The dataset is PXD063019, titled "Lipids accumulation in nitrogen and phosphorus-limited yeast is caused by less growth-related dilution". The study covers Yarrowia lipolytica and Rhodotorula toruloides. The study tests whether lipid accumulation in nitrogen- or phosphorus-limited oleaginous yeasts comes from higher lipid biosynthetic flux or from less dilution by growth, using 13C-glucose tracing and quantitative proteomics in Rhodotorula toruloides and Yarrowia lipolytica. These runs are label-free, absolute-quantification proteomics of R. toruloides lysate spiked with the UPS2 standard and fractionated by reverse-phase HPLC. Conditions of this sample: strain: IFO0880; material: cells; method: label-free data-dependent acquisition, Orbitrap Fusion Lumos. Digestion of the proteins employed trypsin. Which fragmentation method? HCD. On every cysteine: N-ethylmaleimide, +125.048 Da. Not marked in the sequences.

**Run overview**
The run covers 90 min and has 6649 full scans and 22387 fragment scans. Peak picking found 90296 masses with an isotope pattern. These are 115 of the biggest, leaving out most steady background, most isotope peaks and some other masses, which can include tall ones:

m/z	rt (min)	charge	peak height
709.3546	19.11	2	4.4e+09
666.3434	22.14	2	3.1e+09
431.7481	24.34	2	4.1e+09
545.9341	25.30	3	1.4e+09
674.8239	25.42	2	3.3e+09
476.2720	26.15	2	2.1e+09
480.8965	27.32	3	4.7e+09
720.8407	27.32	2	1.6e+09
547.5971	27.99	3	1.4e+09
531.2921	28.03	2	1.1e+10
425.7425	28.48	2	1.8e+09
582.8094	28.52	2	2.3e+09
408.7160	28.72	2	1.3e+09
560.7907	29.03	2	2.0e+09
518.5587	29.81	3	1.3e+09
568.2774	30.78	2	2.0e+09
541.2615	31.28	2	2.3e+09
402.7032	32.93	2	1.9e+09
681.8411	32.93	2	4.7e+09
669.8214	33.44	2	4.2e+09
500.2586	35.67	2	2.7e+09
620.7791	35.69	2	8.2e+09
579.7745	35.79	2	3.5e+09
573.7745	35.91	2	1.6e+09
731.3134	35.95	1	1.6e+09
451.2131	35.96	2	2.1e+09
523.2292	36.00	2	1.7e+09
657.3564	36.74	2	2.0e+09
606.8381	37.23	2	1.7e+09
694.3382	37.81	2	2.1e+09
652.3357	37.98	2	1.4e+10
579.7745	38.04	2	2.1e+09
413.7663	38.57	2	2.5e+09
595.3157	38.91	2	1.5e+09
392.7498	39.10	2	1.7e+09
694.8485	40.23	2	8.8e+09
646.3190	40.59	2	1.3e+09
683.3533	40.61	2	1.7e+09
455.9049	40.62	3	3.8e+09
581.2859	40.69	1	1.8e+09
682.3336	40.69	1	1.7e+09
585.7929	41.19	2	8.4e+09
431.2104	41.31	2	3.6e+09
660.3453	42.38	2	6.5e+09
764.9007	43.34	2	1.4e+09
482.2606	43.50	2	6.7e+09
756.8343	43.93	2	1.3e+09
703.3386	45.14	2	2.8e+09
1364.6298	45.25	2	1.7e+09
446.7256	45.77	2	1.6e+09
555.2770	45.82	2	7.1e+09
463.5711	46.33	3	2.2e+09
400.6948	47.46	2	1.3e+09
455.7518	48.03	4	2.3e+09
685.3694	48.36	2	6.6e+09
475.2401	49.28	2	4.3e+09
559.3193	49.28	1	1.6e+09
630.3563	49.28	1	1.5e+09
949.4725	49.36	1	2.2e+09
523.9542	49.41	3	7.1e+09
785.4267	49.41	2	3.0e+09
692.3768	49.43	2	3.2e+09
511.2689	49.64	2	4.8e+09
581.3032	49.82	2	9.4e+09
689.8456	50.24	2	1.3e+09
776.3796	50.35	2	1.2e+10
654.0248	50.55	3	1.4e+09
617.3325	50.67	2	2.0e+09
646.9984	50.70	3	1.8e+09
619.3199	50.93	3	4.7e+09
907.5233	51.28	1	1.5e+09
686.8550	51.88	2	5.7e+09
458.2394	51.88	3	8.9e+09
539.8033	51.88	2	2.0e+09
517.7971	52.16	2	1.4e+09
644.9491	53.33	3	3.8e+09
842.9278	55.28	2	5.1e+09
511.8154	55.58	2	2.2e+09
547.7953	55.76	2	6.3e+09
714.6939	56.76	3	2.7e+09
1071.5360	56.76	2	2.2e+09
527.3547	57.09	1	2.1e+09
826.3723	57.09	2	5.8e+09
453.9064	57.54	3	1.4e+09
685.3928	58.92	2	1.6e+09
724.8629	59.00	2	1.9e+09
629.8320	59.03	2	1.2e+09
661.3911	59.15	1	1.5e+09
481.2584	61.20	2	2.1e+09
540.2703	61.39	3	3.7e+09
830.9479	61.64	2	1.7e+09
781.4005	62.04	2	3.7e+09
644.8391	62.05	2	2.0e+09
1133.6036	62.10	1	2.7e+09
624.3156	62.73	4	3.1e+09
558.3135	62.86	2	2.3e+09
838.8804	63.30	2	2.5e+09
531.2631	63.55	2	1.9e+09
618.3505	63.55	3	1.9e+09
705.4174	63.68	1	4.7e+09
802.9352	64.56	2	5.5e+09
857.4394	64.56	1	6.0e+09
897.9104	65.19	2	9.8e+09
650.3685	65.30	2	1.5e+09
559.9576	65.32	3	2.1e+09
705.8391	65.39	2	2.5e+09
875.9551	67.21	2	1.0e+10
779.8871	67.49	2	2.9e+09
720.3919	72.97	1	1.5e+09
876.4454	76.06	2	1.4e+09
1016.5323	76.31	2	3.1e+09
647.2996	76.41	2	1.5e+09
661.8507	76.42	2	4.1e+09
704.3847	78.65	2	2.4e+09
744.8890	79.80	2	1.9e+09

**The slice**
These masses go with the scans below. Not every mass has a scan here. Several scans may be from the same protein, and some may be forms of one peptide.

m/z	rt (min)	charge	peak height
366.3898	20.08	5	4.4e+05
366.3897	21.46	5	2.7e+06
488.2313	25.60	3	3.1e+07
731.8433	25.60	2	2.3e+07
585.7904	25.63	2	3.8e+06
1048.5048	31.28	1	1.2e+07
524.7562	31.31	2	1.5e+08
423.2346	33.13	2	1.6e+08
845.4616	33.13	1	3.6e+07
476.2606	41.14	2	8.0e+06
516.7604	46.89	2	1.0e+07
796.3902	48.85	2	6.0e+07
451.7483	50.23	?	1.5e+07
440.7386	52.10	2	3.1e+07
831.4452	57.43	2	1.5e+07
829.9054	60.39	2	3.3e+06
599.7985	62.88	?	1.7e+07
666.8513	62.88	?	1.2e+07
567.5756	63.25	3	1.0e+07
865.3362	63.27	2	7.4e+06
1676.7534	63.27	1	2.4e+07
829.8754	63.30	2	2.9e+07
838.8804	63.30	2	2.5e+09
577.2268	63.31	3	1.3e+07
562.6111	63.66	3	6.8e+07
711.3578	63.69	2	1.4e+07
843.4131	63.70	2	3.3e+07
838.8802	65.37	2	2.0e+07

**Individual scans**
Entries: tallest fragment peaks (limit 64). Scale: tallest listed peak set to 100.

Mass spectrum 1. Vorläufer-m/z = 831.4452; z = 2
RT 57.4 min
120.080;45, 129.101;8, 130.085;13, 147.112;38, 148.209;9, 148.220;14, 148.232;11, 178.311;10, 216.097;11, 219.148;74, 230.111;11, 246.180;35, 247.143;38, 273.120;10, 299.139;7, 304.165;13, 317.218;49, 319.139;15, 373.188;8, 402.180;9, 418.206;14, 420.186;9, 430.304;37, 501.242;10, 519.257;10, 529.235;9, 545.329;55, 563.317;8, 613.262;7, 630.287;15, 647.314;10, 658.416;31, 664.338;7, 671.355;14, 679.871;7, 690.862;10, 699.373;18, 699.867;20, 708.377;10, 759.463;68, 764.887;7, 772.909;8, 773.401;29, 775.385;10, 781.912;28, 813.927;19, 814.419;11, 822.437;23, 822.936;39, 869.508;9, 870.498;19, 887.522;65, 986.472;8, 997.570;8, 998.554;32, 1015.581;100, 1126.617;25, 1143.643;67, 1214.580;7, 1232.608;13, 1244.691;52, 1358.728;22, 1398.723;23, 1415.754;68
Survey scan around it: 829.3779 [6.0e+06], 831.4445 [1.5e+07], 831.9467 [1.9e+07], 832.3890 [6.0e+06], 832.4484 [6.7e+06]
Likeliest peptide: VFGNTQQQTIDLAVK - confident, 99%
From: 2-isopropylmalate synthase (FGENESH: predicted gene_7.356, A0A0K3CHY4)
Fragment ions:
1015.58	y_9
219.15	a_2
1415.75	y_13
759.46	y_7
1143.64	y_10
887.52	y_8
545.33	y_5
1244.69	y_11
317.22	y_3
120.08	Imm-F
822.94	precursor-17^2
247.14	b_2
147.11	y_1
430.30	y_4
246.18	y_2
998.55	y_9-17
658.42	y_6
773.40	y_14-17^2
781.91	y_14^2
1126.62	y_10-17
1398.72	b_13-18
822.44	precursor-18^2
1358.73	y_12
699.87	y_13-17^2
870.50	y_8-17
699.37	y_13-18^2
630.29	b_6-17
319.14	int FGN
671.36	y_12-17^2
418.21	b_4
130.09	y_1-17
304.17	b_3
1232.61	b_11
216.10	int NT
708.38	y_13^2
647.31	b_6
775.39	b_7
273.12	int GNT
519.26	b_5
501.24	b_5-18
869.51	y_8-18
420.19	int FGNT
563.32	y_10-18^2
986.47	b_9-18
997.57	y_9-18
772.91	y_14-18^2
129.10	y_1-18
1214.58	b_11-18
679.87	y_12^2

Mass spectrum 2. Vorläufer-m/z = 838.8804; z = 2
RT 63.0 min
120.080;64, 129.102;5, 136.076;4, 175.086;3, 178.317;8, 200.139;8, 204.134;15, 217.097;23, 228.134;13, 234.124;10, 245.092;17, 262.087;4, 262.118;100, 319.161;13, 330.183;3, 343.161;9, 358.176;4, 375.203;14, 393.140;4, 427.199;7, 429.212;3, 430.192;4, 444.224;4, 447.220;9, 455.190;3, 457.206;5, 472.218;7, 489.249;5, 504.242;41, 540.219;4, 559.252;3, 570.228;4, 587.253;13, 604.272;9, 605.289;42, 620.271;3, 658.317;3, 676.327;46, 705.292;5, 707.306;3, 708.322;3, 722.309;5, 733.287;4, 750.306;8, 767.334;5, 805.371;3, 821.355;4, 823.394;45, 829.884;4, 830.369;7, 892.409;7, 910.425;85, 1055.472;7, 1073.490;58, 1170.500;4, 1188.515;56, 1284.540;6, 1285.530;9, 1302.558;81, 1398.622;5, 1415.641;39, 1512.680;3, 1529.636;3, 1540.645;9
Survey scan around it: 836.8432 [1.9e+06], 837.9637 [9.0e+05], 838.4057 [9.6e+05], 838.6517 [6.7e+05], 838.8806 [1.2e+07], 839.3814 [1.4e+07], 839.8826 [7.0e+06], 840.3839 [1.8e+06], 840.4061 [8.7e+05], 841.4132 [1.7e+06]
Likeliest peptide: FNLNDYSFATGQDGK - confident, 99%
From: 2-isopropylmalate synthase (FGENESH: predicted gene_7.356, A0A0K3CHY4)
Fragment ions:
262.12	b_2
910.43	y_9
1302.56	y_12
120.08	Imm-F
1073.49	y_10
1188.52	y_11
676.33	y_7
823.39	y_8
605.29	y_6
504.24	y_5
1415.64	y_13
245.09	b_2-17
204.13	y_2
375.20	b_3
228.13	int NL
319.16	y_3
234.12	a_2
1285.53	y_12-17
343.16	int LND
447.22	y_4
604.27	b_5
200.14	int NL-28
750.31	b_6-17
892.41	y_9-18
472.22	b_4-17
1055.47	y_10-18
830.37	precursor-17^2
1284.54	y_12-18
457.21	int NLND
767.33	b_6
489.25	b_4
1398.62	y_13-17
129.10	y_1-18
358.18	b_3-17
393.14	int NDY
430.19	y_4-17
1170.50	y_11-18
136.08	Imm-Y
708.32	y_13^2
429.21	y_4-18
658.32	y_7-18

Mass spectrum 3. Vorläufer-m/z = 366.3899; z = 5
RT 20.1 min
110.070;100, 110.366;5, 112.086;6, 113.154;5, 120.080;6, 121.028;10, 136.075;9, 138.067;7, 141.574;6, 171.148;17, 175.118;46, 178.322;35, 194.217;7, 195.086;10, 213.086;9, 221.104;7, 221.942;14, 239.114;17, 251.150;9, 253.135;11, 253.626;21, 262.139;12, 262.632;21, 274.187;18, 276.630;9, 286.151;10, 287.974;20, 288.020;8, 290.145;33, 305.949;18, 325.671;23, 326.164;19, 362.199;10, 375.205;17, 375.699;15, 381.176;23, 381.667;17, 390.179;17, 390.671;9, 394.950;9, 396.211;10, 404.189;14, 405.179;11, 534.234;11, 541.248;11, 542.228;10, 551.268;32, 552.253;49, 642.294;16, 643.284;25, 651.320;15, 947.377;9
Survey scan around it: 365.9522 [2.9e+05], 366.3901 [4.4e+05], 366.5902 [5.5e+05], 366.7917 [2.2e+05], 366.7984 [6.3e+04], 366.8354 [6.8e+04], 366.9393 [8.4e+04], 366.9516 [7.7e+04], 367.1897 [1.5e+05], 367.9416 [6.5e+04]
Likeliest peptide: ERQ(deam)HVVVSLHTHNDR - fairly confident, 95%
From: 2-isopropylmalate synthase (FGENESH: predicted gene_7.356, A0A0K3CHY4)
Fragment ions:
110.07	Imm-H
552.25	b_4
175.12	y_1
290.15	y_2
381.18	y_6-18^2
326.16	b_5^2
390.18	y_6^2
239.11	int HT
381.67	y_6-17^2
642.29	y_5
651.32	b_5
375.70	b_6^2
404.19	y_3
541.25	y_4
534.23	b_4-18
396.21	b_10^3
286.15	b_2
276.63	b_4^2
251.15	int LH
221.10	int HT-18
112.09	Imm-R-17

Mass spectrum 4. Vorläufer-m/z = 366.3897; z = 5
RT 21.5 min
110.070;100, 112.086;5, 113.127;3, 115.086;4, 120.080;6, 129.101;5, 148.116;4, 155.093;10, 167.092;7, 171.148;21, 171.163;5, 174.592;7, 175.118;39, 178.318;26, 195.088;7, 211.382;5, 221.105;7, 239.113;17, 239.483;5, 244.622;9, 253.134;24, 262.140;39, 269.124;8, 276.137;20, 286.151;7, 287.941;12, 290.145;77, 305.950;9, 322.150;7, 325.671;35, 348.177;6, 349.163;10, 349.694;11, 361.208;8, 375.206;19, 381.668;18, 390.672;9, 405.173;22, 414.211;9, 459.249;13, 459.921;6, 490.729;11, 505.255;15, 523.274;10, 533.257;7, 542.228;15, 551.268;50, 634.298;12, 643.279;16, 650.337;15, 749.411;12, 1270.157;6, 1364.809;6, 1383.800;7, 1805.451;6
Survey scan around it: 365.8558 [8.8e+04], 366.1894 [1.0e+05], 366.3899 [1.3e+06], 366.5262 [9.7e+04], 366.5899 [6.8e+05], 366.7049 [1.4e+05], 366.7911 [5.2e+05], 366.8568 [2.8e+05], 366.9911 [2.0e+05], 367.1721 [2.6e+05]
The same precursor as scan 3. A modification may sit on another residue here, which would move the fragments between the two sites. The peaks in common include that scan's b_2, y_1 and y_2.
Likeliest peptide: ERQHVVVSLHTHN(deam)DR - confident, 99%
From: 2-isopropylmalate synthase (FGENESH: predicted gene_7.356, A0A0K3CHY4)
Fragment ions:
110.07	Imm-H
290.15	y_2
551.27	b_4
175.12	y_1
325.67	b_5^2
405.17	y_3
276.14	b_4^2
375.21	b_6^2
381.67	y_6-18^2
239.11	int HT
643.28	y_5
650.34	b_5
542.23	y_4
459.25	b_8-18^2
749.41	b_6
490.73	y_8^2
523.27	a_4
414.21	b_3
390.67	y_6^2
269.12	b_2-17
286.15	b_2
221.11	int HT-18
533.26	b_4-18
112.09	Imm-R-17

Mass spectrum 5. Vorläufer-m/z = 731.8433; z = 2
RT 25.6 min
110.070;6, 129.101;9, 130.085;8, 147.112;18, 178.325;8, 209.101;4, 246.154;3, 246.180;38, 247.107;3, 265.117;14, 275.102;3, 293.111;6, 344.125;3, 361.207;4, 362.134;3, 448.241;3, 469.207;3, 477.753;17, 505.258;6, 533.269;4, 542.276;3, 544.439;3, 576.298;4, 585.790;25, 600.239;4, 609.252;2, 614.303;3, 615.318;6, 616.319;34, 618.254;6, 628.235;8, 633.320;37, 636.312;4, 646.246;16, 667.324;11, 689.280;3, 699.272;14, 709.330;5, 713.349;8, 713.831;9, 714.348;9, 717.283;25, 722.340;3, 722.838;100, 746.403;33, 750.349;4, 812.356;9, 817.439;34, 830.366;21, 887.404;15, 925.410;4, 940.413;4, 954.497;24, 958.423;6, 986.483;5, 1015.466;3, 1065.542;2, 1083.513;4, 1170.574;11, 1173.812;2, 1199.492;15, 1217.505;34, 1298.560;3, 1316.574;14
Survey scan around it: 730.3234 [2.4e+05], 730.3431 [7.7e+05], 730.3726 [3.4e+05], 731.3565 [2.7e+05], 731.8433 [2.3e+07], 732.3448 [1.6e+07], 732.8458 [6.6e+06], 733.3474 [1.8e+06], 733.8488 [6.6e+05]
Likeliest peptide: EYSEHAIGAGSDVK - confident, 99%
From: 2-isopropylmalate synthase (FGENESH: predicted gene_7.356, A0A0K3CHY4)
Fragment ions:
722.84	precursor-18^2
246.18	y_2
633.32	y_7
1217.51	b_12
817.44	y_9
746.40	y_8
585.79	y_12^2
717.28	b_6
954.50	y_10
830.37	b_7
147.11	y_1
477.75	y_10^2
646.25	b_5
1199.49	b_12-18
699.27	b_6-18
265.12	a_2
1316.57	b_13
667.32	y_13^2
1170.57	y_12
129.10	y_1-18
812.36	b_7-18
130.09	y_1-17
628.24	b_5-18
110.07	Imm-H
505.26	y_5
293.11	b_2
618.25	a_5
958.42	b_9
209.10	int HA
940.41	b_9-18
533.27	y_11-18^2
576.30	y_6
361.21	y_3
1298.56	b_13-18
362.13	b_3-18
448.24	y_4
542.28	y_11^2
275.10	b_2-18
609.25	b_12^2
Looks chimeric with: SSTSLVHNPNYSR [z=2] - y_5 636.31, y_6 750.35, y_7 887.40, y_8 986.48

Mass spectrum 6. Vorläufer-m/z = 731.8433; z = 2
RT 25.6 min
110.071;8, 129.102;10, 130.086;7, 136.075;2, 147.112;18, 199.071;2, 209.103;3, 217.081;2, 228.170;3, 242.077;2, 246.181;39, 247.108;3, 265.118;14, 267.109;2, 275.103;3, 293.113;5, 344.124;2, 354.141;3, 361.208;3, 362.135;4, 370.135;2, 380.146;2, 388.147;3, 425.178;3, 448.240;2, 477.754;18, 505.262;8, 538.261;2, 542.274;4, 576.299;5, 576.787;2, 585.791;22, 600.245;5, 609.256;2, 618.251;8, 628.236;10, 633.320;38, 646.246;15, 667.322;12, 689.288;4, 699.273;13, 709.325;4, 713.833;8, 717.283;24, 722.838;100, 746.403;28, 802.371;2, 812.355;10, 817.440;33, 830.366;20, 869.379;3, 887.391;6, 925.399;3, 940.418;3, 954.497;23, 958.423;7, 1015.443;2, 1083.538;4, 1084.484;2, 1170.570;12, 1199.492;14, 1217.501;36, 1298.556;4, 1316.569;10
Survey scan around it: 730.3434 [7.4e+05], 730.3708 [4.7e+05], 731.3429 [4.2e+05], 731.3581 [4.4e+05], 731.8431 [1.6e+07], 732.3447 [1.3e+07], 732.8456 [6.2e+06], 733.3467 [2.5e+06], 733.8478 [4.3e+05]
Same precursor as scan 5 and at about the same time. Shared peaks include scan 5's y_8, y_9, y_10, y_10^2, y_11^2, y_12, y_12^2 and y_13^2.
Likeliest peptide: EYSEHAIGAGSDVK - confident, 99%
From: 2-isopropylmalate synthase (FGENESH: predicted gene_7.356, A0A0K3CHY4)
Fragment ions:
722.84	precursor-18^2
246.18	y_2
633.32	y_7
1217.50	b_12
817.44	y_9
746.40	y_8
717.28	b_6
954.50	y_10
585.79	y_12^2
830.37	b_7
477.75	y_10^2
147.11	y_1
646.25	b_5
1199.49	b_12-18
265.12	a_2
699.27	b_6-18
1170.57	y_12
667.32	y_13^2
812.36	b_7-18
628.24	b_5-18
1316.57	b_13
129.10	y_1-18
618.25	a_5
505.26	y_5
110.07	Imm-H
130.09	y_1-17
958.42	b_9
887.39	b_8
576.30	y_6
600.25	b_12-18^2
293.11	b_2
1083.54	y_11
689.29	a_6
1298.56	b_13-18
362.14	b_3-18
542.27	y_11^2
354.14	int SEH
940.42	b_9-18
209.10	int HA
275.10	b_2-18
228.17	y_2-18
869.38	b_8-18
361.21	y_3
425.18	int SEHA
448.24	y_4
609.26	b_12^2
1015.44	b_10
199.07	int SE-18
217.08	int SE
136.08	Imm-Y
802.37	a_7
380.15	b_3
576.79	y_12-18^2
267.11	int EH

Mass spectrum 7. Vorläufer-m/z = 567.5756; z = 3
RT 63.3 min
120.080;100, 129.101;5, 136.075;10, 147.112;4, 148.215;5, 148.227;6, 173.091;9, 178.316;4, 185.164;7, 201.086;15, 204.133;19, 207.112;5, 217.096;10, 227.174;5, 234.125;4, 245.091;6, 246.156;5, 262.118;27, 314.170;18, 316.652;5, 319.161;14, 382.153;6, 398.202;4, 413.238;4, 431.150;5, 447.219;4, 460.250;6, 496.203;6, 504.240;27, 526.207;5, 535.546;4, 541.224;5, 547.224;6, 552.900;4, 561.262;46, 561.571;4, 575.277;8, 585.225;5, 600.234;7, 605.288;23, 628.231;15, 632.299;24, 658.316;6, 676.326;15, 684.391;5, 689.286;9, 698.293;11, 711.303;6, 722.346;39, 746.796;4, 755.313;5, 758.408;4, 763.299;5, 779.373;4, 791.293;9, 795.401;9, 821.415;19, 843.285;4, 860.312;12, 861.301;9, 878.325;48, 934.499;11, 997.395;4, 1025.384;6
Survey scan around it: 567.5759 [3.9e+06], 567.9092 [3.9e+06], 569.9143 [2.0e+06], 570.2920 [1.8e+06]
Compared with scan 2, this peptide measures about 23.96 Da heavier. The peaks in common include that scan's b_2, y_2, y_3, y_4, y_5, y_6 and y_7. Moved by the same mass: scan 2's b_5 to 628.23, b_6 to 791.29.
Likeliest peptide: FNLNDYSFATGQDGK + an aluminium ion in place of three protons (+23.958 Da) (site open) - fairly confident, 90%
From: 2-isopropylmalate synthase (FGENESH: predicted gene_7.356, A0A0K3CHY4)
Fragment ions:
120.08	Imm-F
878.33	b_7
504.24	y_5
262.12	b_2
605.29	y_6
204.13	y_2
676.33	y_7
628.23	b_5
319.16	y_3
860.31	b_7-18
136.08	Imm-Y
791.29	b_6
861.30	b_7-17
173.09	int AT
600.23	a_5
245.09	b_2-17
1025.38	b_8
658.32	y_7-18
711.30	y_13-18^2
763.30	a_6
129.10	y_1-18
447.22	y_4
147.11	y_1
561.57	precursor-18^3
234.13	a_2
997.40	a_8

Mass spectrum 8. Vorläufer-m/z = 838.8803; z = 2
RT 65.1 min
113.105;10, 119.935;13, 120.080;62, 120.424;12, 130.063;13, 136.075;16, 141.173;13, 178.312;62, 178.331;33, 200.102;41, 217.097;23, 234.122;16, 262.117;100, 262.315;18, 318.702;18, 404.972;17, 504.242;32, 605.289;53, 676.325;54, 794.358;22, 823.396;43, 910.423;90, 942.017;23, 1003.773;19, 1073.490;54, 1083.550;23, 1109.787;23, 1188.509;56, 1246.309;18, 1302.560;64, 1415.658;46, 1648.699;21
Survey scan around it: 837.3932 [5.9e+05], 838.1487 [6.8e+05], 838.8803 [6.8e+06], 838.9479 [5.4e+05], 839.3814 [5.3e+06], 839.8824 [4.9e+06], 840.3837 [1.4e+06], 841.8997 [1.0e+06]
The same precursor as scan 2, but 2 min later. Recurring here: scan 2's y_6, y_7, y_8, y_9, y_10, y_11, y_12 and y_13.
Likeliest peptide: FNLNDYSFATGQDGK - confident, 99%
From: 2-isopropylmalate synthase (FGENESH: predicted gene_7.356, A0A0K3CHY4)
Fragment ions:
262.12	b_2
910.42	y_9
1302.56	y_12
120.08	Imm-F
1188.51	y_11
676.33	y_7
1073.49	y_10
605.29	y_6
1415.66	y_13
823.40	y_8
504.24	y_5
234.12	a_2
136.08	Imm-Y

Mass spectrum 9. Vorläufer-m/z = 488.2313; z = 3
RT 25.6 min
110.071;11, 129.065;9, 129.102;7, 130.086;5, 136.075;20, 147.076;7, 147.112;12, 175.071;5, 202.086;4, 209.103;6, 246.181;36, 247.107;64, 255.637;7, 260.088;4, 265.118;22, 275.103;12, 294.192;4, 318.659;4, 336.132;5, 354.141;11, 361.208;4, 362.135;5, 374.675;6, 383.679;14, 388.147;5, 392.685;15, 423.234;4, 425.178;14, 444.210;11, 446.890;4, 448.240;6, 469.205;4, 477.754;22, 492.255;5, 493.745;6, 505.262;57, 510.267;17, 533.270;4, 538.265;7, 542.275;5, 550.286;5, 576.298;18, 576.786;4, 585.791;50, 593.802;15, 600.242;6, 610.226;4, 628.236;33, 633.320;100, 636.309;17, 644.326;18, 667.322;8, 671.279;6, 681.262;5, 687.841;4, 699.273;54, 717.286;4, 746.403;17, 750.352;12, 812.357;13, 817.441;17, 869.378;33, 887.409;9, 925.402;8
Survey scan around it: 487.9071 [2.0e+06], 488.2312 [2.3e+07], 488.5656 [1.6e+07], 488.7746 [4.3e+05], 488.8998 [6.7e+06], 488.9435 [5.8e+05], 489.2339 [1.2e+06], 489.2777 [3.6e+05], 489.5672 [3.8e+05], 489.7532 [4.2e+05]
The same neutral mass as scan 5, in a different charge state and at about the same time. The peaks in common include scan 5's y_6, y_7, y_8, y_9, y_10^2, y_11^2, y_12^2 and y_13^2.
Likeliest peptide: EYSEHAIGAGSDVK - confident, 99%
From: 2-isopropylmalate synthase (FGENESH: predicted gene_7.356, A0A0K3CHY4)
Fragment ions:
633.32	y_7
505.26	y_5
699.27	b_6-18
585.79	y_12^2
246.18	y_2
628.24	b_5-18
869.38	b_8-18
477.75	y_10^2
265.12	a_2
136.08	Imm-Y
576.30	y_6
817.44	y_9
746.40	y_8
425.18	int SEHA
812.36	b_7-18
147.11	y_1
275.10	b_2-18
110.07	Imm-H
354.14	int SEH
129.07	int GA
667.32	y_13^2
129.10	y_1-18
448.24	y_4
209.10	int HA
362.14	b_3-18
130.09	y_1-17
336.13	int SEH-18
542.28	y_11^2
533.27	y_11-18^2
717.29	b_6
361.21	y_3
260.09	int GSD
576.79	y_12-18^2

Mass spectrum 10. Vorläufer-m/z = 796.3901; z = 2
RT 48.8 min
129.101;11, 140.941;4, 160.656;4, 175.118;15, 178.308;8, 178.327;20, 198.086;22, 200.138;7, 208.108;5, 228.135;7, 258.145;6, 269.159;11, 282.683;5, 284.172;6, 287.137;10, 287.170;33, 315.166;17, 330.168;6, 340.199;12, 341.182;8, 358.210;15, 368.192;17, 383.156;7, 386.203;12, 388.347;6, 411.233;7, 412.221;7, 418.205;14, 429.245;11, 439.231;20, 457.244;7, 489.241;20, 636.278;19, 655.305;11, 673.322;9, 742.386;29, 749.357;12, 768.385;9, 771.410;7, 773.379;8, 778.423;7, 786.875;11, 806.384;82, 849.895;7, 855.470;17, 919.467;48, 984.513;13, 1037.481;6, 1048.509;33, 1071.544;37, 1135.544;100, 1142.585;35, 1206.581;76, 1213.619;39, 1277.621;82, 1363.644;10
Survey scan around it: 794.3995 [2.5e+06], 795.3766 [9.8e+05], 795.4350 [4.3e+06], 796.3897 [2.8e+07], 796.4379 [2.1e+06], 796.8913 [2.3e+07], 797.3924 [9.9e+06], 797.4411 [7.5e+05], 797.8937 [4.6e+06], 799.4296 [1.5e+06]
Likeliest peptide: GTGVAASELGLM(ox)AGADR - confident, 99%
From: 2-isopropylmalate synthase (FGENESH: predicted gene_7.356, A0A0K3CHY4)
Fragment ions:
1135.54	y_11
1277.62	y_13
806.38	y_8
1206.58	y_12
919.47	y_9
1213.62	y_13-64
1071.54	y_11-64
1142.59	y_12-64
287.17	a_4
1048.51	y_10
742.39	y_8-64
198.09	b_3-18
489.24	y_5
439.23	b_6-18
636.28	y_6
315.17	b_4
855.47	y_9-64
368.19	b_5-18
358.21	a_5
175.12	y_1
418.21	y_4
984.51	y_10-64
386.20	b_5
749.36	y_7
655.31	b_8-18
429.25	a_6
673.32	b_8
768.39	b_9-18
228.14	int GVA
457.24	b_6
258.15	int TGV
330.17	int SEL

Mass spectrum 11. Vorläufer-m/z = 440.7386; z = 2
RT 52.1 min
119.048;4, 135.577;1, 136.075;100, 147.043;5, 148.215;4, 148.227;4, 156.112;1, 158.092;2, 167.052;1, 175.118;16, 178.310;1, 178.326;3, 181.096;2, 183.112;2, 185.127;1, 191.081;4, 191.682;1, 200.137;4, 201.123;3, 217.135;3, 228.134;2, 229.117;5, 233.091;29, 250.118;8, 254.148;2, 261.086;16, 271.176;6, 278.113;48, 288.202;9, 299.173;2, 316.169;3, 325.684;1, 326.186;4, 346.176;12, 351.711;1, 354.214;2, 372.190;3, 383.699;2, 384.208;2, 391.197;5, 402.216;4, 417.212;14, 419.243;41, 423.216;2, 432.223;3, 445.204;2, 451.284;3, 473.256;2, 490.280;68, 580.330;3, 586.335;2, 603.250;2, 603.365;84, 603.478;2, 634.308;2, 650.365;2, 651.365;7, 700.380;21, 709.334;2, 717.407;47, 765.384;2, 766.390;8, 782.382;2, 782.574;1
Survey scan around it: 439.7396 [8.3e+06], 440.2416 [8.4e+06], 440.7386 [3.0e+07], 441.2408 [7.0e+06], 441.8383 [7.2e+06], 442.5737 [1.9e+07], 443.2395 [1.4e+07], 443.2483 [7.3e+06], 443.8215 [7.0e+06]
Likeliest peptide: YNLAMLR - confident, 99%
From: homocitrate synthase (AAT19DRAFT_14856, A0A2T0A909)
Fragment ions:
136.08	Imm-Y
603.37	y_5
490.28	y_4
278.11	b_2
717.41	y_6
419.24	y_3
700.38	y_6-17
175.12	y_1
261.09	b_2-17
288.20	y_2
250.12	a_2
271.18	y_2-17
391.20	b_3
200.14	int NL-28
402.22	y_3-17
316.17	int LAM
432.22	precursor-17^2
158.09	y_1-17
473.26	y_4-17
299.17	int NLA
445.20	b_4-17
586.34	y_5-17
228.13	int NL
185.13	int LA

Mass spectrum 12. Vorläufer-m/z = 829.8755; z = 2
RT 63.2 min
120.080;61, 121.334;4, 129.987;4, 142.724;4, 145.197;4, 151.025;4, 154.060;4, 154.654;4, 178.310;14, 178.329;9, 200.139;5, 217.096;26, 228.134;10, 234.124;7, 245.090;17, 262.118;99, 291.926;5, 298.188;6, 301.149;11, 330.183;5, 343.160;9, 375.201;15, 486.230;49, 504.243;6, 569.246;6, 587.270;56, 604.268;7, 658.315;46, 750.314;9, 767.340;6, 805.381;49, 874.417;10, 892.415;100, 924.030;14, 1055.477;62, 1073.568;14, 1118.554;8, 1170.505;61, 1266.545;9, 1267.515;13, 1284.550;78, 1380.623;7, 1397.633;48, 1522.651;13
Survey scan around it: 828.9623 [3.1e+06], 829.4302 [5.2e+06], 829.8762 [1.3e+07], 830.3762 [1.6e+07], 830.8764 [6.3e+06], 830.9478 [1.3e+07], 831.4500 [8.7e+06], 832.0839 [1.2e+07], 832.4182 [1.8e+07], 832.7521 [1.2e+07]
Relative to scan 8, the neutral mass is about 18.01 Da lighter. The peaks in common include scan 8's b_2. Moved by the same mass: scan 8's y_5 to 486.23, y_7 to 658.32, y_8 to 805.38, y_9 to 892.42, y_10 to 1055.48.
Likeliest peptide: FNLNDYSFATGQD(-h2o)GK - fairly confident, 85%; none of these - doubtful, 15%
From: 2-isopropylmalate synthase (FGENESH: predicted gene_7.356, A0A0K3CHY4)
Fragment ions:
892.42	y_9
262.12	b_2
1284.55	y_12
1055.48	y_10
1170.51	y_11
120.08	Imm-F
805.38	y_8
486.23	y_5
1397.63	y_13
658.32	y_7
245.09	b_2-17
375.20	b_3
1267.52	y_12-17
301.15	y_3
228.13	int NL
343.16	int LND
750.31	b_6-17
1266.55	y_12-18
604.27	b_5
234.12	a_2
767.34	b_6
200.14	int NL-28

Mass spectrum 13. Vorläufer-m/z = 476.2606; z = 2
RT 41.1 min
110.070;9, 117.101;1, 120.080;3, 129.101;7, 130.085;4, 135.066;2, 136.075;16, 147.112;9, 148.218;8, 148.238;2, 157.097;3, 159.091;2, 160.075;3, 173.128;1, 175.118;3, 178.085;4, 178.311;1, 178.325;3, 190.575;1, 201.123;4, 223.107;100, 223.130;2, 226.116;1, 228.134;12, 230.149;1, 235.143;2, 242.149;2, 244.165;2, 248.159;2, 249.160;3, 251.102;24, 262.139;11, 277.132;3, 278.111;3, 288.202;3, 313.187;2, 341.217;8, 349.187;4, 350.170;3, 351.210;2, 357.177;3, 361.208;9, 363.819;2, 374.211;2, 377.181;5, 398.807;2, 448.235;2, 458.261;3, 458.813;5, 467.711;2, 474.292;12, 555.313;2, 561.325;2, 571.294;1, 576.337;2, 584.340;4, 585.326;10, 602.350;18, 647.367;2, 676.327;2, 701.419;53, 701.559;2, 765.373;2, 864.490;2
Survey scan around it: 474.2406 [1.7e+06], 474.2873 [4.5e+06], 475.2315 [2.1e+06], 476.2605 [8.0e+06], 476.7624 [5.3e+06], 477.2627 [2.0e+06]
Likeliest peptide: SYVQLVDK - confident, 99%
From: 2-isopropylmalate synthase (FGENESH: predicted gene_7.356, A0A0K3CHY4)
Fragment ions:
223.11	a_2
701.42	y_6
251.10	b_2
602.35	y_5
136.08	Imm-Y
474.29	y_4
228.13	int VQ
262.14	y_2
585.33	y_5-17
361.21	y_3
147.11	y_1
341.22	int VQL
129.10	y_1-18
130.09	y_1-17
584.34	y_5-18
350.17	b_3
242.15	int QL
351.21	y_6^2

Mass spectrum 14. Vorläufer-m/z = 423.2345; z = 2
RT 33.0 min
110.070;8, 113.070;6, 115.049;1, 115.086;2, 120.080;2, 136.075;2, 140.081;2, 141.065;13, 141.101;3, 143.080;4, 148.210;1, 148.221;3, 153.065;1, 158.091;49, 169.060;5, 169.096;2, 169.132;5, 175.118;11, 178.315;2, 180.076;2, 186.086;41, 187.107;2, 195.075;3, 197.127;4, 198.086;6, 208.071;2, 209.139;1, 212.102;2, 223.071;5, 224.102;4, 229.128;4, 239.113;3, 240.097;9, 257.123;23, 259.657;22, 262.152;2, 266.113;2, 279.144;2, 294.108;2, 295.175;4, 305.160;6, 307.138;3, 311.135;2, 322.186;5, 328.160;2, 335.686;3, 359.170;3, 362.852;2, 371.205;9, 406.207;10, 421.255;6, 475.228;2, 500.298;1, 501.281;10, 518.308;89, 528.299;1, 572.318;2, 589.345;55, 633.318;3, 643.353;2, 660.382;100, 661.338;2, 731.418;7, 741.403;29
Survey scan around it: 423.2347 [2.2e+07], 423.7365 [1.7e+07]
Likeliest peptide: NAAAPVFR - confident, 99%
From: 2-isopropylmalate synthase (FGENESH: predicted gene_7.356, A0A0K3CHY4)
Fragment ions:
660.38	y_6
518.31	y_4
589.35	y_5
158.09	a_2
186.09	b_2
257.12	b_3
259.66	y_4^2
175.12	y_1
501.28	y_4-17
240.10	b_3-17
731.42	y_7
305.16	y_2-17
421.26	y_3
322.19	y_2
169.13	int PV-28
169.06	b_2-17
295.18	y_5^2
229.13	a_3
197.13	int PV
143.08	int AA
239.11	b_3-18
141.10	int AP-28
115.09	int AA-28
311.14	b_4-17
572.32	y_5-17
169.10	int AP
328.16	b_4
643.35	y_6-17
120.08	Imm-F
500.30	y_4-18

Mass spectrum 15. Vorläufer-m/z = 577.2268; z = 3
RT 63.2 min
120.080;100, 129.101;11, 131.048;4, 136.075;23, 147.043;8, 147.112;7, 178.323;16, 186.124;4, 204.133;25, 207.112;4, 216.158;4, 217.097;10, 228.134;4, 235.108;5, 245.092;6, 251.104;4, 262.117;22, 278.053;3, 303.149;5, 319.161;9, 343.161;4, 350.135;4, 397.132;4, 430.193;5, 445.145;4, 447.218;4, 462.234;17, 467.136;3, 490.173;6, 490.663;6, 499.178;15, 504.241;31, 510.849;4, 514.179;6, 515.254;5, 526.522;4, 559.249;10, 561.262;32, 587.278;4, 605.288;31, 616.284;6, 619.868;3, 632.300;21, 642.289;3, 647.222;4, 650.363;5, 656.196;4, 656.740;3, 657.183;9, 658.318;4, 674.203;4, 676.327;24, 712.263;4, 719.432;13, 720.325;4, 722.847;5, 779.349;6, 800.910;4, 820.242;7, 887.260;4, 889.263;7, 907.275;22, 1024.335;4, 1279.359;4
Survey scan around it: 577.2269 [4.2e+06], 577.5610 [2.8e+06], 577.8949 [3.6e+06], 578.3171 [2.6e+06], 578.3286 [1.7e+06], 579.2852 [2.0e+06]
Compared with scan 2, this peptide measures about 52.91 Da heavier. The peaks in common include that scan's b_2, y_2, y_3, y_4, y_5, y_6 and y_7. Moved by the same mass: scan 2's b_5 to 657.18, b_6 to 820.24.
Likeliest peptide: FNLNDYSFATGQDGK with an iron(III) ion in place of three protons (+52.911 Da); the site is not settled - fairly confident, 90%
From: 2-isopropylmalate synthase (FGENESH: predicted gene_7.356, A0A0K3CHY4)
Fragment ions:
120.08	Imm-F
605.29	y_6
504.24	y_5
204.13	y_2
676.33	y_7
136.08	Imm-Y
907.28	b_7
262.12	b_2
129.10	y_1-18
217.10	int SF-18
657.18	b_5
319.16	y_3
889.26	b_7-18
820.24	b_6
147.11	y_1
245.09	b_2-17
430.19	y_4-17
303.15	y_6^2
235.11	int SF
207.11	int SF-28
186.12	y_2-18
251.10	int YS
228.13	int NL
658.32	y_7-18
587.28	y_6-18
447.22	y_4

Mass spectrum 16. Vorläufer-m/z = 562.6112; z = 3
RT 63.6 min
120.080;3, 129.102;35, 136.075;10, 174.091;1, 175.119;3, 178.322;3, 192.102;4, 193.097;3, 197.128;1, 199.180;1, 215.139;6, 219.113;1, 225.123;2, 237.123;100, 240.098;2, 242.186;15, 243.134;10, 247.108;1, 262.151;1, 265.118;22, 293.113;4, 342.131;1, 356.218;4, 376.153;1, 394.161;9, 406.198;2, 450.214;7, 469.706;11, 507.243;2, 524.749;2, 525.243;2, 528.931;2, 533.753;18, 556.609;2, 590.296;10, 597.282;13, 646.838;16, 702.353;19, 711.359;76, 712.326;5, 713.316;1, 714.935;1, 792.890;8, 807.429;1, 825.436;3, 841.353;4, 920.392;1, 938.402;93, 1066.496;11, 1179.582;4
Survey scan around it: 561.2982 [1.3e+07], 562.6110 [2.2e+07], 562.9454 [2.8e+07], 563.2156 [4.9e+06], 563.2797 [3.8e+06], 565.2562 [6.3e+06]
Likeliest peptide: TYEILKPEDFGMSR - confident, 99%
From: homocitrate synthase (AAT19DRAFT_14856, A0A2T0A909)
Fragment ions:
237.12	a_2
938.40	y_8
711.36	y_12^2
265.12	b_2
702.35	y_12-18^2
533.75	y_9^2
646.84	y_11^2
242.19	int LK
597.28	y_5
469.71	y_8^2
1066.50	y_9
136.08	Imm-Y
243.13	int EI
590.30	y_10^2
394.16	b_3
792.89	y_13^2
450.21	y_4
215.14	int EI-28
293.11	int YE
1179.58	y_10
841.35	y_7
356.22	int EIL
120.08	Imm-F
175.12	y_1
556.61	precursor-18^3
525.24	y_9-17^2
507.24	b_4
524.75	y_9-18^2
528.93	y_13^3
406.20	int YEI
225.12	int EI-18
247.11	b_2-18
342.13	int PED
376.15	b_3-18
262.15	y_2
920.39	y_8-18

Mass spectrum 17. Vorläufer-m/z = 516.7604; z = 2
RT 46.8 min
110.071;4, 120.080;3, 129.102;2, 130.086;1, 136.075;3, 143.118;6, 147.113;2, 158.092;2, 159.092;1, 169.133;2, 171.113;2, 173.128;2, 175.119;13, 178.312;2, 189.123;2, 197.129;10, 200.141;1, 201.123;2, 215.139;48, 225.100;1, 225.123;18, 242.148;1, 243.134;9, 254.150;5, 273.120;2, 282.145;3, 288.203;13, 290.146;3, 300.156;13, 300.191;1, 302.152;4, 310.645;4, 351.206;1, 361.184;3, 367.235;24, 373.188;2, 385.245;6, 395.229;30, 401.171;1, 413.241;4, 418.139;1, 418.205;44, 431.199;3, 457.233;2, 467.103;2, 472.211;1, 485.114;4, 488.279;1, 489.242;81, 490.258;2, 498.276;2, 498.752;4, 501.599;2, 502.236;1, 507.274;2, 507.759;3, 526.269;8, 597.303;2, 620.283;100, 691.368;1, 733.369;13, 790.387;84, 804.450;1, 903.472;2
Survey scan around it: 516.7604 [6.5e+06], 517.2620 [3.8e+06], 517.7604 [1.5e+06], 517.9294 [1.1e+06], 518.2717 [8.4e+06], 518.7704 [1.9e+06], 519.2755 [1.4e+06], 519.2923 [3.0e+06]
Compared with scan 10, the neutral mass is about 559.26 Da lighter. The peaks in common include that scan's y_1, y_4 and y_5.
Likeliest peptide: ELGLMAGADR - confident, 99%
From: 2-isopropylmalate synthase (FGENESH: predicted gene_7.356, A0A0K3CHY4)
Fragment ions:
620.28	y_6
790.39	y_8
489.24	y_5
215.14	a_2
418.21	y_4
395.23	b_4-18
225.12	b_2-18
733.37	y_7
175.12	y_1
300.16	b_3
243.13	b_2
526.27	b_5-18
385.25	a_4
143.12	int LG-28
302.15	int GLM
310.65	y_6^2
413.24	b_4
507.76	precursor-18^2
282.15	b_3-18
361.18	y_3
290.15	y_2
597.30	b_6-18
273.12	y_2-17
158.09	y_1-17
171.11	int LG
373.19	int GLMA
903.47	y_9
472.21	y_5-17

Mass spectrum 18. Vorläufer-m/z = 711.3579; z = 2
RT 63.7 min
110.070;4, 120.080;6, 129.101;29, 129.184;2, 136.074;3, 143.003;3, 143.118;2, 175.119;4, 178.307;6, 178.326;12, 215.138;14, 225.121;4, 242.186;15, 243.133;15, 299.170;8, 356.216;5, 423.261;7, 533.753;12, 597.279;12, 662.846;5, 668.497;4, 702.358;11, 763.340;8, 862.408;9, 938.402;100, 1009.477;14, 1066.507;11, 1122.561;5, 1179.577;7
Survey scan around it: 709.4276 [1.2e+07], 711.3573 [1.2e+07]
Compared with scan 16, this peptide measures about 264.11 Da lighter. The two peak together, so the shorter may have broken off the longer in the ion source. Shared peaks include that scan's y_1, y_5, y_8, y_9, y_9^2 and y_10. Shifted by that mass: scan 16's b_4 to 243.13 (b_2 here).
Likeliest peptide: EILKPEDFGMSR - fairly confident, 90%
From: homocitrate synthase (AAT19DRAFT_14856, A0A2T0A909)
Fragment ions:
938.40	y_8
242.19	int LK
243.13	b_2
215.14	a_2
597.28	y_5
533.75	y_9^2
702.36	precursor-18^2
1066.51	y_9
1179.58	y_10
120.08	Imm-F
356.22	b_3
225.12	b_2-18
175.12	y_1

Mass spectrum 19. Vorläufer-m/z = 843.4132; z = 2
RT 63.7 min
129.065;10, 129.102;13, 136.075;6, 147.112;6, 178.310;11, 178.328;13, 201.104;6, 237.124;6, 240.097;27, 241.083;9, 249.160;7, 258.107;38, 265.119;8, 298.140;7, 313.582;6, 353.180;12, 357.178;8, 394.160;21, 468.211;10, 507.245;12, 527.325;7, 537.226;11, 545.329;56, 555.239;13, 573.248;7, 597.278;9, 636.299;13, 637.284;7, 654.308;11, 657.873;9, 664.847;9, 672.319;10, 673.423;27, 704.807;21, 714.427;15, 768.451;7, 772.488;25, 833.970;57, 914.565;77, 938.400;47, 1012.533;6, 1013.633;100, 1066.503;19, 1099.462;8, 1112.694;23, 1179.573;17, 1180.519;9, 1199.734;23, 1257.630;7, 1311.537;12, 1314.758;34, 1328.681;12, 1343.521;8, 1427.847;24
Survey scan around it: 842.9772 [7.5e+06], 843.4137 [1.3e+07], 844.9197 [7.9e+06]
The same neutral mass as scan 16, in a different charge state and at about the same time. Recurring here: that scan's b_2, b_3, b_4, y_5, y_8, y_9 and y_10.
Likeliest peptide: TYEILKPEDFGMSR - fairly confident, 90%
From: homocitrate synthase (AAT19DRAFT_14856, A0A2T0A909)
Fragment ions:
938.40	y_8
394.16	b_3
1066.50	y_9
1179.57	y_10
507.25	b_4
597.28	y_5
265.12	b_2
136.08	Imm-Y
237.12	a_2

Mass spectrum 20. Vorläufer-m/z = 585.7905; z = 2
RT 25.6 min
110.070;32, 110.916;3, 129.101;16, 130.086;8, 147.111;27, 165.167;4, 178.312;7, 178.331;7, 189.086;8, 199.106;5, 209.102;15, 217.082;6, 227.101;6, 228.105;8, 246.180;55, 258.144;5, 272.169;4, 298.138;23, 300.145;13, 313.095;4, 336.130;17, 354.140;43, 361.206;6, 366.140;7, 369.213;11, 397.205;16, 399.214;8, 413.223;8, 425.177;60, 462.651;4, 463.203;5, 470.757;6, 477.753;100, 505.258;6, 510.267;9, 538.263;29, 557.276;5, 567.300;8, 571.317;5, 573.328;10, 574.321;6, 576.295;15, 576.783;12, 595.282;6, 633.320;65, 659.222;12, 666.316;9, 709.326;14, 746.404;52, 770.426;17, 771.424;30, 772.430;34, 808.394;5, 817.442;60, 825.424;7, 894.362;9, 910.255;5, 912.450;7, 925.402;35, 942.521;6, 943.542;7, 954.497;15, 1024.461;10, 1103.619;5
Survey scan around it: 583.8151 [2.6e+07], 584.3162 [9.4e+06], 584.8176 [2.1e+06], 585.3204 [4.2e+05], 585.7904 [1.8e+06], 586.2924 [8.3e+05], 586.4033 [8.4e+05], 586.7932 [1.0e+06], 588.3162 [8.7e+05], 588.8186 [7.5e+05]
Compared with scan 5, this peptide measures about 292.11 Da lighter. Shared peaks include scan 5's y_3, y_5, y_6, y_7, y_8, y_9, y_10 and y_10^2. Moved by the same mass: that scan's b_5 to 354.14 (b_3 here), b_6 to 425.18 (b_4 here), b_7 to 538.26 (b_5 here), b_9 to 666.32 (b_7 here), b_12 to 925.40 (b_10 here).
Likeliest peptide: SEHAIGAGSDVK - confident, 99%
From: 2-isopropylmalate synthase (FGENESH: predicted gene_7.356, A0A0K3CHY4)
Fragment ions:
477.75	y_10^2
633.32	y_7
425.18	b_4
817.44	y_9
246.18	y_2
746.40	y_8
354.14	b_3
925.40	b_10
110.07	Imm-H
538.26	b_5
147.11	y_1
336.13	b_3-18
129.10	y_1-18
954.50	y_10
576.30	y_6
209.10	int HA
576.78	precursor-18^2
1024.46	b_11
510.27	a_5
666.32	b_7
189.09	a_2
130.09	y_1-17
505.26	y_5
361.21	y_3
595.28	b_6
217.08	b_2
463.20	b_10^2

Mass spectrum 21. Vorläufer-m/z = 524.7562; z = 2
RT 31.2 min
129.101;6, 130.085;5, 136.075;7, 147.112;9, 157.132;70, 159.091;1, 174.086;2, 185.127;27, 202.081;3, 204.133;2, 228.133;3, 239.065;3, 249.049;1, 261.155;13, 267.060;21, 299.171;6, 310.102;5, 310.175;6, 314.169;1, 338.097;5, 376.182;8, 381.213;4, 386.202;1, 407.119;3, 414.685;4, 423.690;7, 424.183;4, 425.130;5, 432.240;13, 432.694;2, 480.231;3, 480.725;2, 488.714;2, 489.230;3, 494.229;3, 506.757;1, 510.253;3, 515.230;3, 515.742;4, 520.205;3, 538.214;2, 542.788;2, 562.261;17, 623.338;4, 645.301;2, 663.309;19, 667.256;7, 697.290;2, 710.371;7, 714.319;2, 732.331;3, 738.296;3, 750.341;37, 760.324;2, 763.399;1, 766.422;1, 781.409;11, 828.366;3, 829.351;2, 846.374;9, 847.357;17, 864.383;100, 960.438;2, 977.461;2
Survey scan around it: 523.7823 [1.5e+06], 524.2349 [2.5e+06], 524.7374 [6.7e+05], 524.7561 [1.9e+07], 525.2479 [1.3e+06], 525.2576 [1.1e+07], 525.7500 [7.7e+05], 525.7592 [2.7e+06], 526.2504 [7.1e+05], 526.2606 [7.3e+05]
Likeliest peptide: ALNSTWDGGK - confident, 99%
From: 2-isopropylmalate synthase (FGENESH: predicted gene_7.356, A0A0K3CHY4)
Fragment ions:
864.38	y_8
157.13	a_2
750.34	y_7
185.13	b_2
663.31	y_6
562.26	y_5
847.36	y_8-17
261.16	y_3
147.11	y_1
846.37	y_8-18
376.18	y_4
423.69	y_8-18^2
129.10	y_1-18
299.17	b_3
130.09	y_1-17
424.18	y_8-17^2
515.74	precursor-18^2
202.08	int NS
228.13	int LN
489.23	y_9^2
732.33	y_7-18
480.23	y_9-18^2
960.44	y_9-17
174.09	int NS-28
977.46	y_9
480.73	y_9-17^2
432.69	y_8^2
645.30	y_6-18
204.13	y_2
386.20	b_4
159.09	Imm-W

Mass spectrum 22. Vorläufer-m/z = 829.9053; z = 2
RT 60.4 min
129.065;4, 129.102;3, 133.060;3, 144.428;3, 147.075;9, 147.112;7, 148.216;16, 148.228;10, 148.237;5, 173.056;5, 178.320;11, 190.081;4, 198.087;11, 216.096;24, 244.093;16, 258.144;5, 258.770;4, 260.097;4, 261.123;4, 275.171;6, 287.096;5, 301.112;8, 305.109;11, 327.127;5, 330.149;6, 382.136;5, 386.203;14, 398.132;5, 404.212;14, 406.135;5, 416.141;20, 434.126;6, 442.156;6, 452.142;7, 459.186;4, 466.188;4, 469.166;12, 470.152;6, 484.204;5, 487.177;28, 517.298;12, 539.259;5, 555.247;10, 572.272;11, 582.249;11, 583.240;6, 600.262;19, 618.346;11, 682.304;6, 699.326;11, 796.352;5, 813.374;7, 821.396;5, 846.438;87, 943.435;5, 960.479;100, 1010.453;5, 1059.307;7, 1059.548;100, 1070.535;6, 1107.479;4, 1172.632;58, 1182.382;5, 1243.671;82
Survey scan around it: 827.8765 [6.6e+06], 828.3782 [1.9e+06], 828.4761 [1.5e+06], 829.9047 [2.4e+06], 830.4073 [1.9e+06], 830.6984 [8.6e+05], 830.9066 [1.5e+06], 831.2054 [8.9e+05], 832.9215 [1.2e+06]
Likeliest peptide: DGN(deam)QALVNPMTIEQK - tentative, 55%; DGNQ(deam)ALVNPMTIEQK - tentative, 45%
From: 2-isopropylmalate synthase (FGENESH: predicted gene_7.356, A0A0K3CHY4)
Fragment ions (top candidate):
1059.55	y_9
960.48	y_8
846.44	y_7
1243.67	y_11
1172.63	y_10
487.18	b_5
216.10	int N(deam)Q-28
416.14	b_4
600.26	b_6
244.09	int N(deam)Q
386.20	y_3-18
404.21	y_3
517.30	y_4
469.17	b_5-18
582.25	b_6-18
699.33	b_7
618.35	y_5
572.27	int PMTIE
301.11	int GN(deam)Q
813.37	b_8
147.11	y_1
275.17	y_2
583.24	b_6-17
470.15	b_5-17
330.15	int PMT
682.30	b_7-17
796.35	b_8-17
258.14	y_2-17
821.40	precursor-17^2
398.13	b_4-18
173.06	b_2
459.19	a_5
129.10	y_1-18

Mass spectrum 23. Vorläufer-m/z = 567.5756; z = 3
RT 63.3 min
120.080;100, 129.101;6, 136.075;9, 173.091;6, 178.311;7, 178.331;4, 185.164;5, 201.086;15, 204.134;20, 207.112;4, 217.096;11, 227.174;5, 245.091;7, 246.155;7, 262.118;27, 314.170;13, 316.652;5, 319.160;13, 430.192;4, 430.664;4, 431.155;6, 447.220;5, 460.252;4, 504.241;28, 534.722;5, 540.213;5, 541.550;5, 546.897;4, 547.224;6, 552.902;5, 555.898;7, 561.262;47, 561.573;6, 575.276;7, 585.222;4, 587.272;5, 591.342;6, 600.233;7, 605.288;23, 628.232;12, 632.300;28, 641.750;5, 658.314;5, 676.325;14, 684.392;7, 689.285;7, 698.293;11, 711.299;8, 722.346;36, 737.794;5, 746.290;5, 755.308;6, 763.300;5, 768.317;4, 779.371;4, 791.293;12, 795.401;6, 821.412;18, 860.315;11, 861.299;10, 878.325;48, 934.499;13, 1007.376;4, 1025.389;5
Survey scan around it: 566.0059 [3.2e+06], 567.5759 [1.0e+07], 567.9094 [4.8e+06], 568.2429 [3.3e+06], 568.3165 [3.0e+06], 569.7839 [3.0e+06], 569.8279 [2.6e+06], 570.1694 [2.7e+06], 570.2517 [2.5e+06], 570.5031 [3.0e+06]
The same precursor as scan 7 and at about the same time. The peaks in common include scan 7's b_7, b_8, y_2, y_3, y_4, y_5, y_6 and y_7.
Likeliest peptide: FNLNDYSFATGQDGK, carrying an aluminium ion in place of three protons (+23.958 Da) at an undetermined site - fairly confident, 90%
From: 2-isopropylmalate synthase (FGENESH: predicted gene_7.356, A0A0K3CHY4)
Fragment ions:
120.08	Imm-F
878.33	b_7
504.24	y_5
262.12	b_2
605.29	y_6
204.13	y_2
676.33	y_7
319.16	y_3
628.23	b_5
791.29	b_6
860.32	b_7-18
861.30	b_7-17
136.08	Imm-Y
711.30	y_13-18^2
245.09	b_2-17
600.23	a_5
561.57	precursor-18^3
173.09	int AT
129.10	y_1-18
1025.39	b_8
587.27	y_6-18
763.30	a_6
658.31	y_7-18
447.22	y_4
430.19	y_4-17
768.32	y_14-18^2
1007.38	b_8-18

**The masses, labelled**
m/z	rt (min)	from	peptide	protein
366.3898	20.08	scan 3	ERQ(deam)HVVVSLHTHNDR	2-isopropylmalate synthase (A0A0K3CHY4)
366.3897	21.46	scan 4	ERQHVVVSLHTHN(deam)DR	2-isopropylmalate synthase (A0A0K3CHY4)
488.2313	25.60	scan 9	EYSEHAIGAGSDVK	2-isopropylmalate synthase (A0A0K3CHY4)
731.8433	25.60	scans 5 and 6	EYSEHAIGAGSDVK	2-isopropylmalate synthase (A0A0K3CHY4)
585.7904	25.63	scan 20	SEHAIGAGSDVK	2-isopropylmalate synthase (A0A0K3CHY4)
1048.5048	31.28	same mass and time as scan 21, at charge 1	ALNSTWDGGK	2-isopropylmalate synthase (A0A0K3CHY4)
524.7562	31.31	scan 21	ALNSTWDGGK	2-isopropylmalate synthase (A0A0K3CHY4)
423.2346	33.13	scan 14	NAAAPVFR	2-isopropylmalate synthase (A0A0K3CHY4)
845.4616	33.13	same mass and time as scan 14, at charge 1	NAAAPVFR	2-isopropylmalate synthase (A0A0K3CHY4)
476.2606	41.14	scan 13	SYVQLVDK	2-isopropylmalate synthase (A0A0K3CHY4)
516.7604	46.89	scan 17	ELGLMAGADR	2-isopropylmalate synthase (A0A0K3CHY4)
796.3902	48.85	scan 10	GTGVAASELGLM(ox)AGADR	2-isopropylmalate synthase (A0A0K3CHY4)
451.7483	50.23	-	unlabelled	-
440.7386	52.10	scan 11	YNLAMLR	homocitrate synthase (A0A2T0A909)
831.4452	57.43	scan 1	VFGNTQQQTIDLAVK	2-isopropylmalate synthase (A0A0K3CHY4)
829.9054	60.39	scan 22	DGN(deam)QALVNPMTIEQK (site uncertain)	2-isopropylmalate synthase (A0A0K3CHY4)
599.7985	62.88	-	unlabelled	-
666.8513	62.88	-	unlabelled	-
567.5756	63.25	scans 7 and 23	FNLNDYSFATGQDGK plus an aluminium ion in place of three protons (+23.958 Da), site not determined	2-isopropylmalate synthase (A0A0K3CHY4)
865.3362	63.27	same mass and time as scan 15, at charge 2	FNLNDYSFATGQDGK plus an iron(III) ion in place of three protons (+52.911 Da), site not determined	2-isopropylmalate synthase (A0A0K3CHY4)
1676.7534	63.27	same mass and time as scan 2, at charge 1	FNLNDYSFATGQDGK	2-isopropylmalate synthase (A0A0K3CHY4)
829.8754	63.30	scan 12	FNLNDYSFATGQD(-h2o)GK	2-isopropylmalate synthase (A0A0K3CHY4)
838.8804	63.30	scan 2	FNLNDYSFATGQDGK	2-isopropylmalate synthase (A0A0K3CHY4)
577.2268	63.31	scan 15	FNLNDYSFATGQDGK plus an iron(III) ion in place of three protons (+52.911 Da), site not determined	2-isopropylmalate synthase (A0A0K3CHY4)
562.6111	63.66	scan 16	TYEILKPEDFGMSR	homocitrate synthase (A0A2T0A909)
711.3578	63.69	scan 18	EILKPEDFGMSR	homocitrate synthase (A0A2T0A909)
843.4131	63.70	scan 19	TYEILKPEDFGMSR	homocitrate synthase (A0A2T0A909)
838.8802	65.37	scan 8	FNLNDYSFATGQDGK	2-isopropylmalate synthase (A0A0K3CHY4)

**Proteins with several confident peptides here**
- Scans 1, 2, 3, 4, 5, 6, 7, 8, 9, 10, 12, 13, 14, 15, 17, 20, 21, 22 and 23: 11 peptides of 2-isopropylmalate synthase (FGENESH: predicted gene_7.356, A0A0K3CHY4). These scans cover residues 67-81, 156-163, 166-180, 270-301, 481-495, 525-534, 541-554 and 557-564 of its 614 residues.
- Scans 11, 16, 18 and 19: 3 peptides of homocitrate synthase (AAT19DRAFT_14856, A0A2T0A909). These scans cover residues 314-320 and 363-376 of its 479 residues.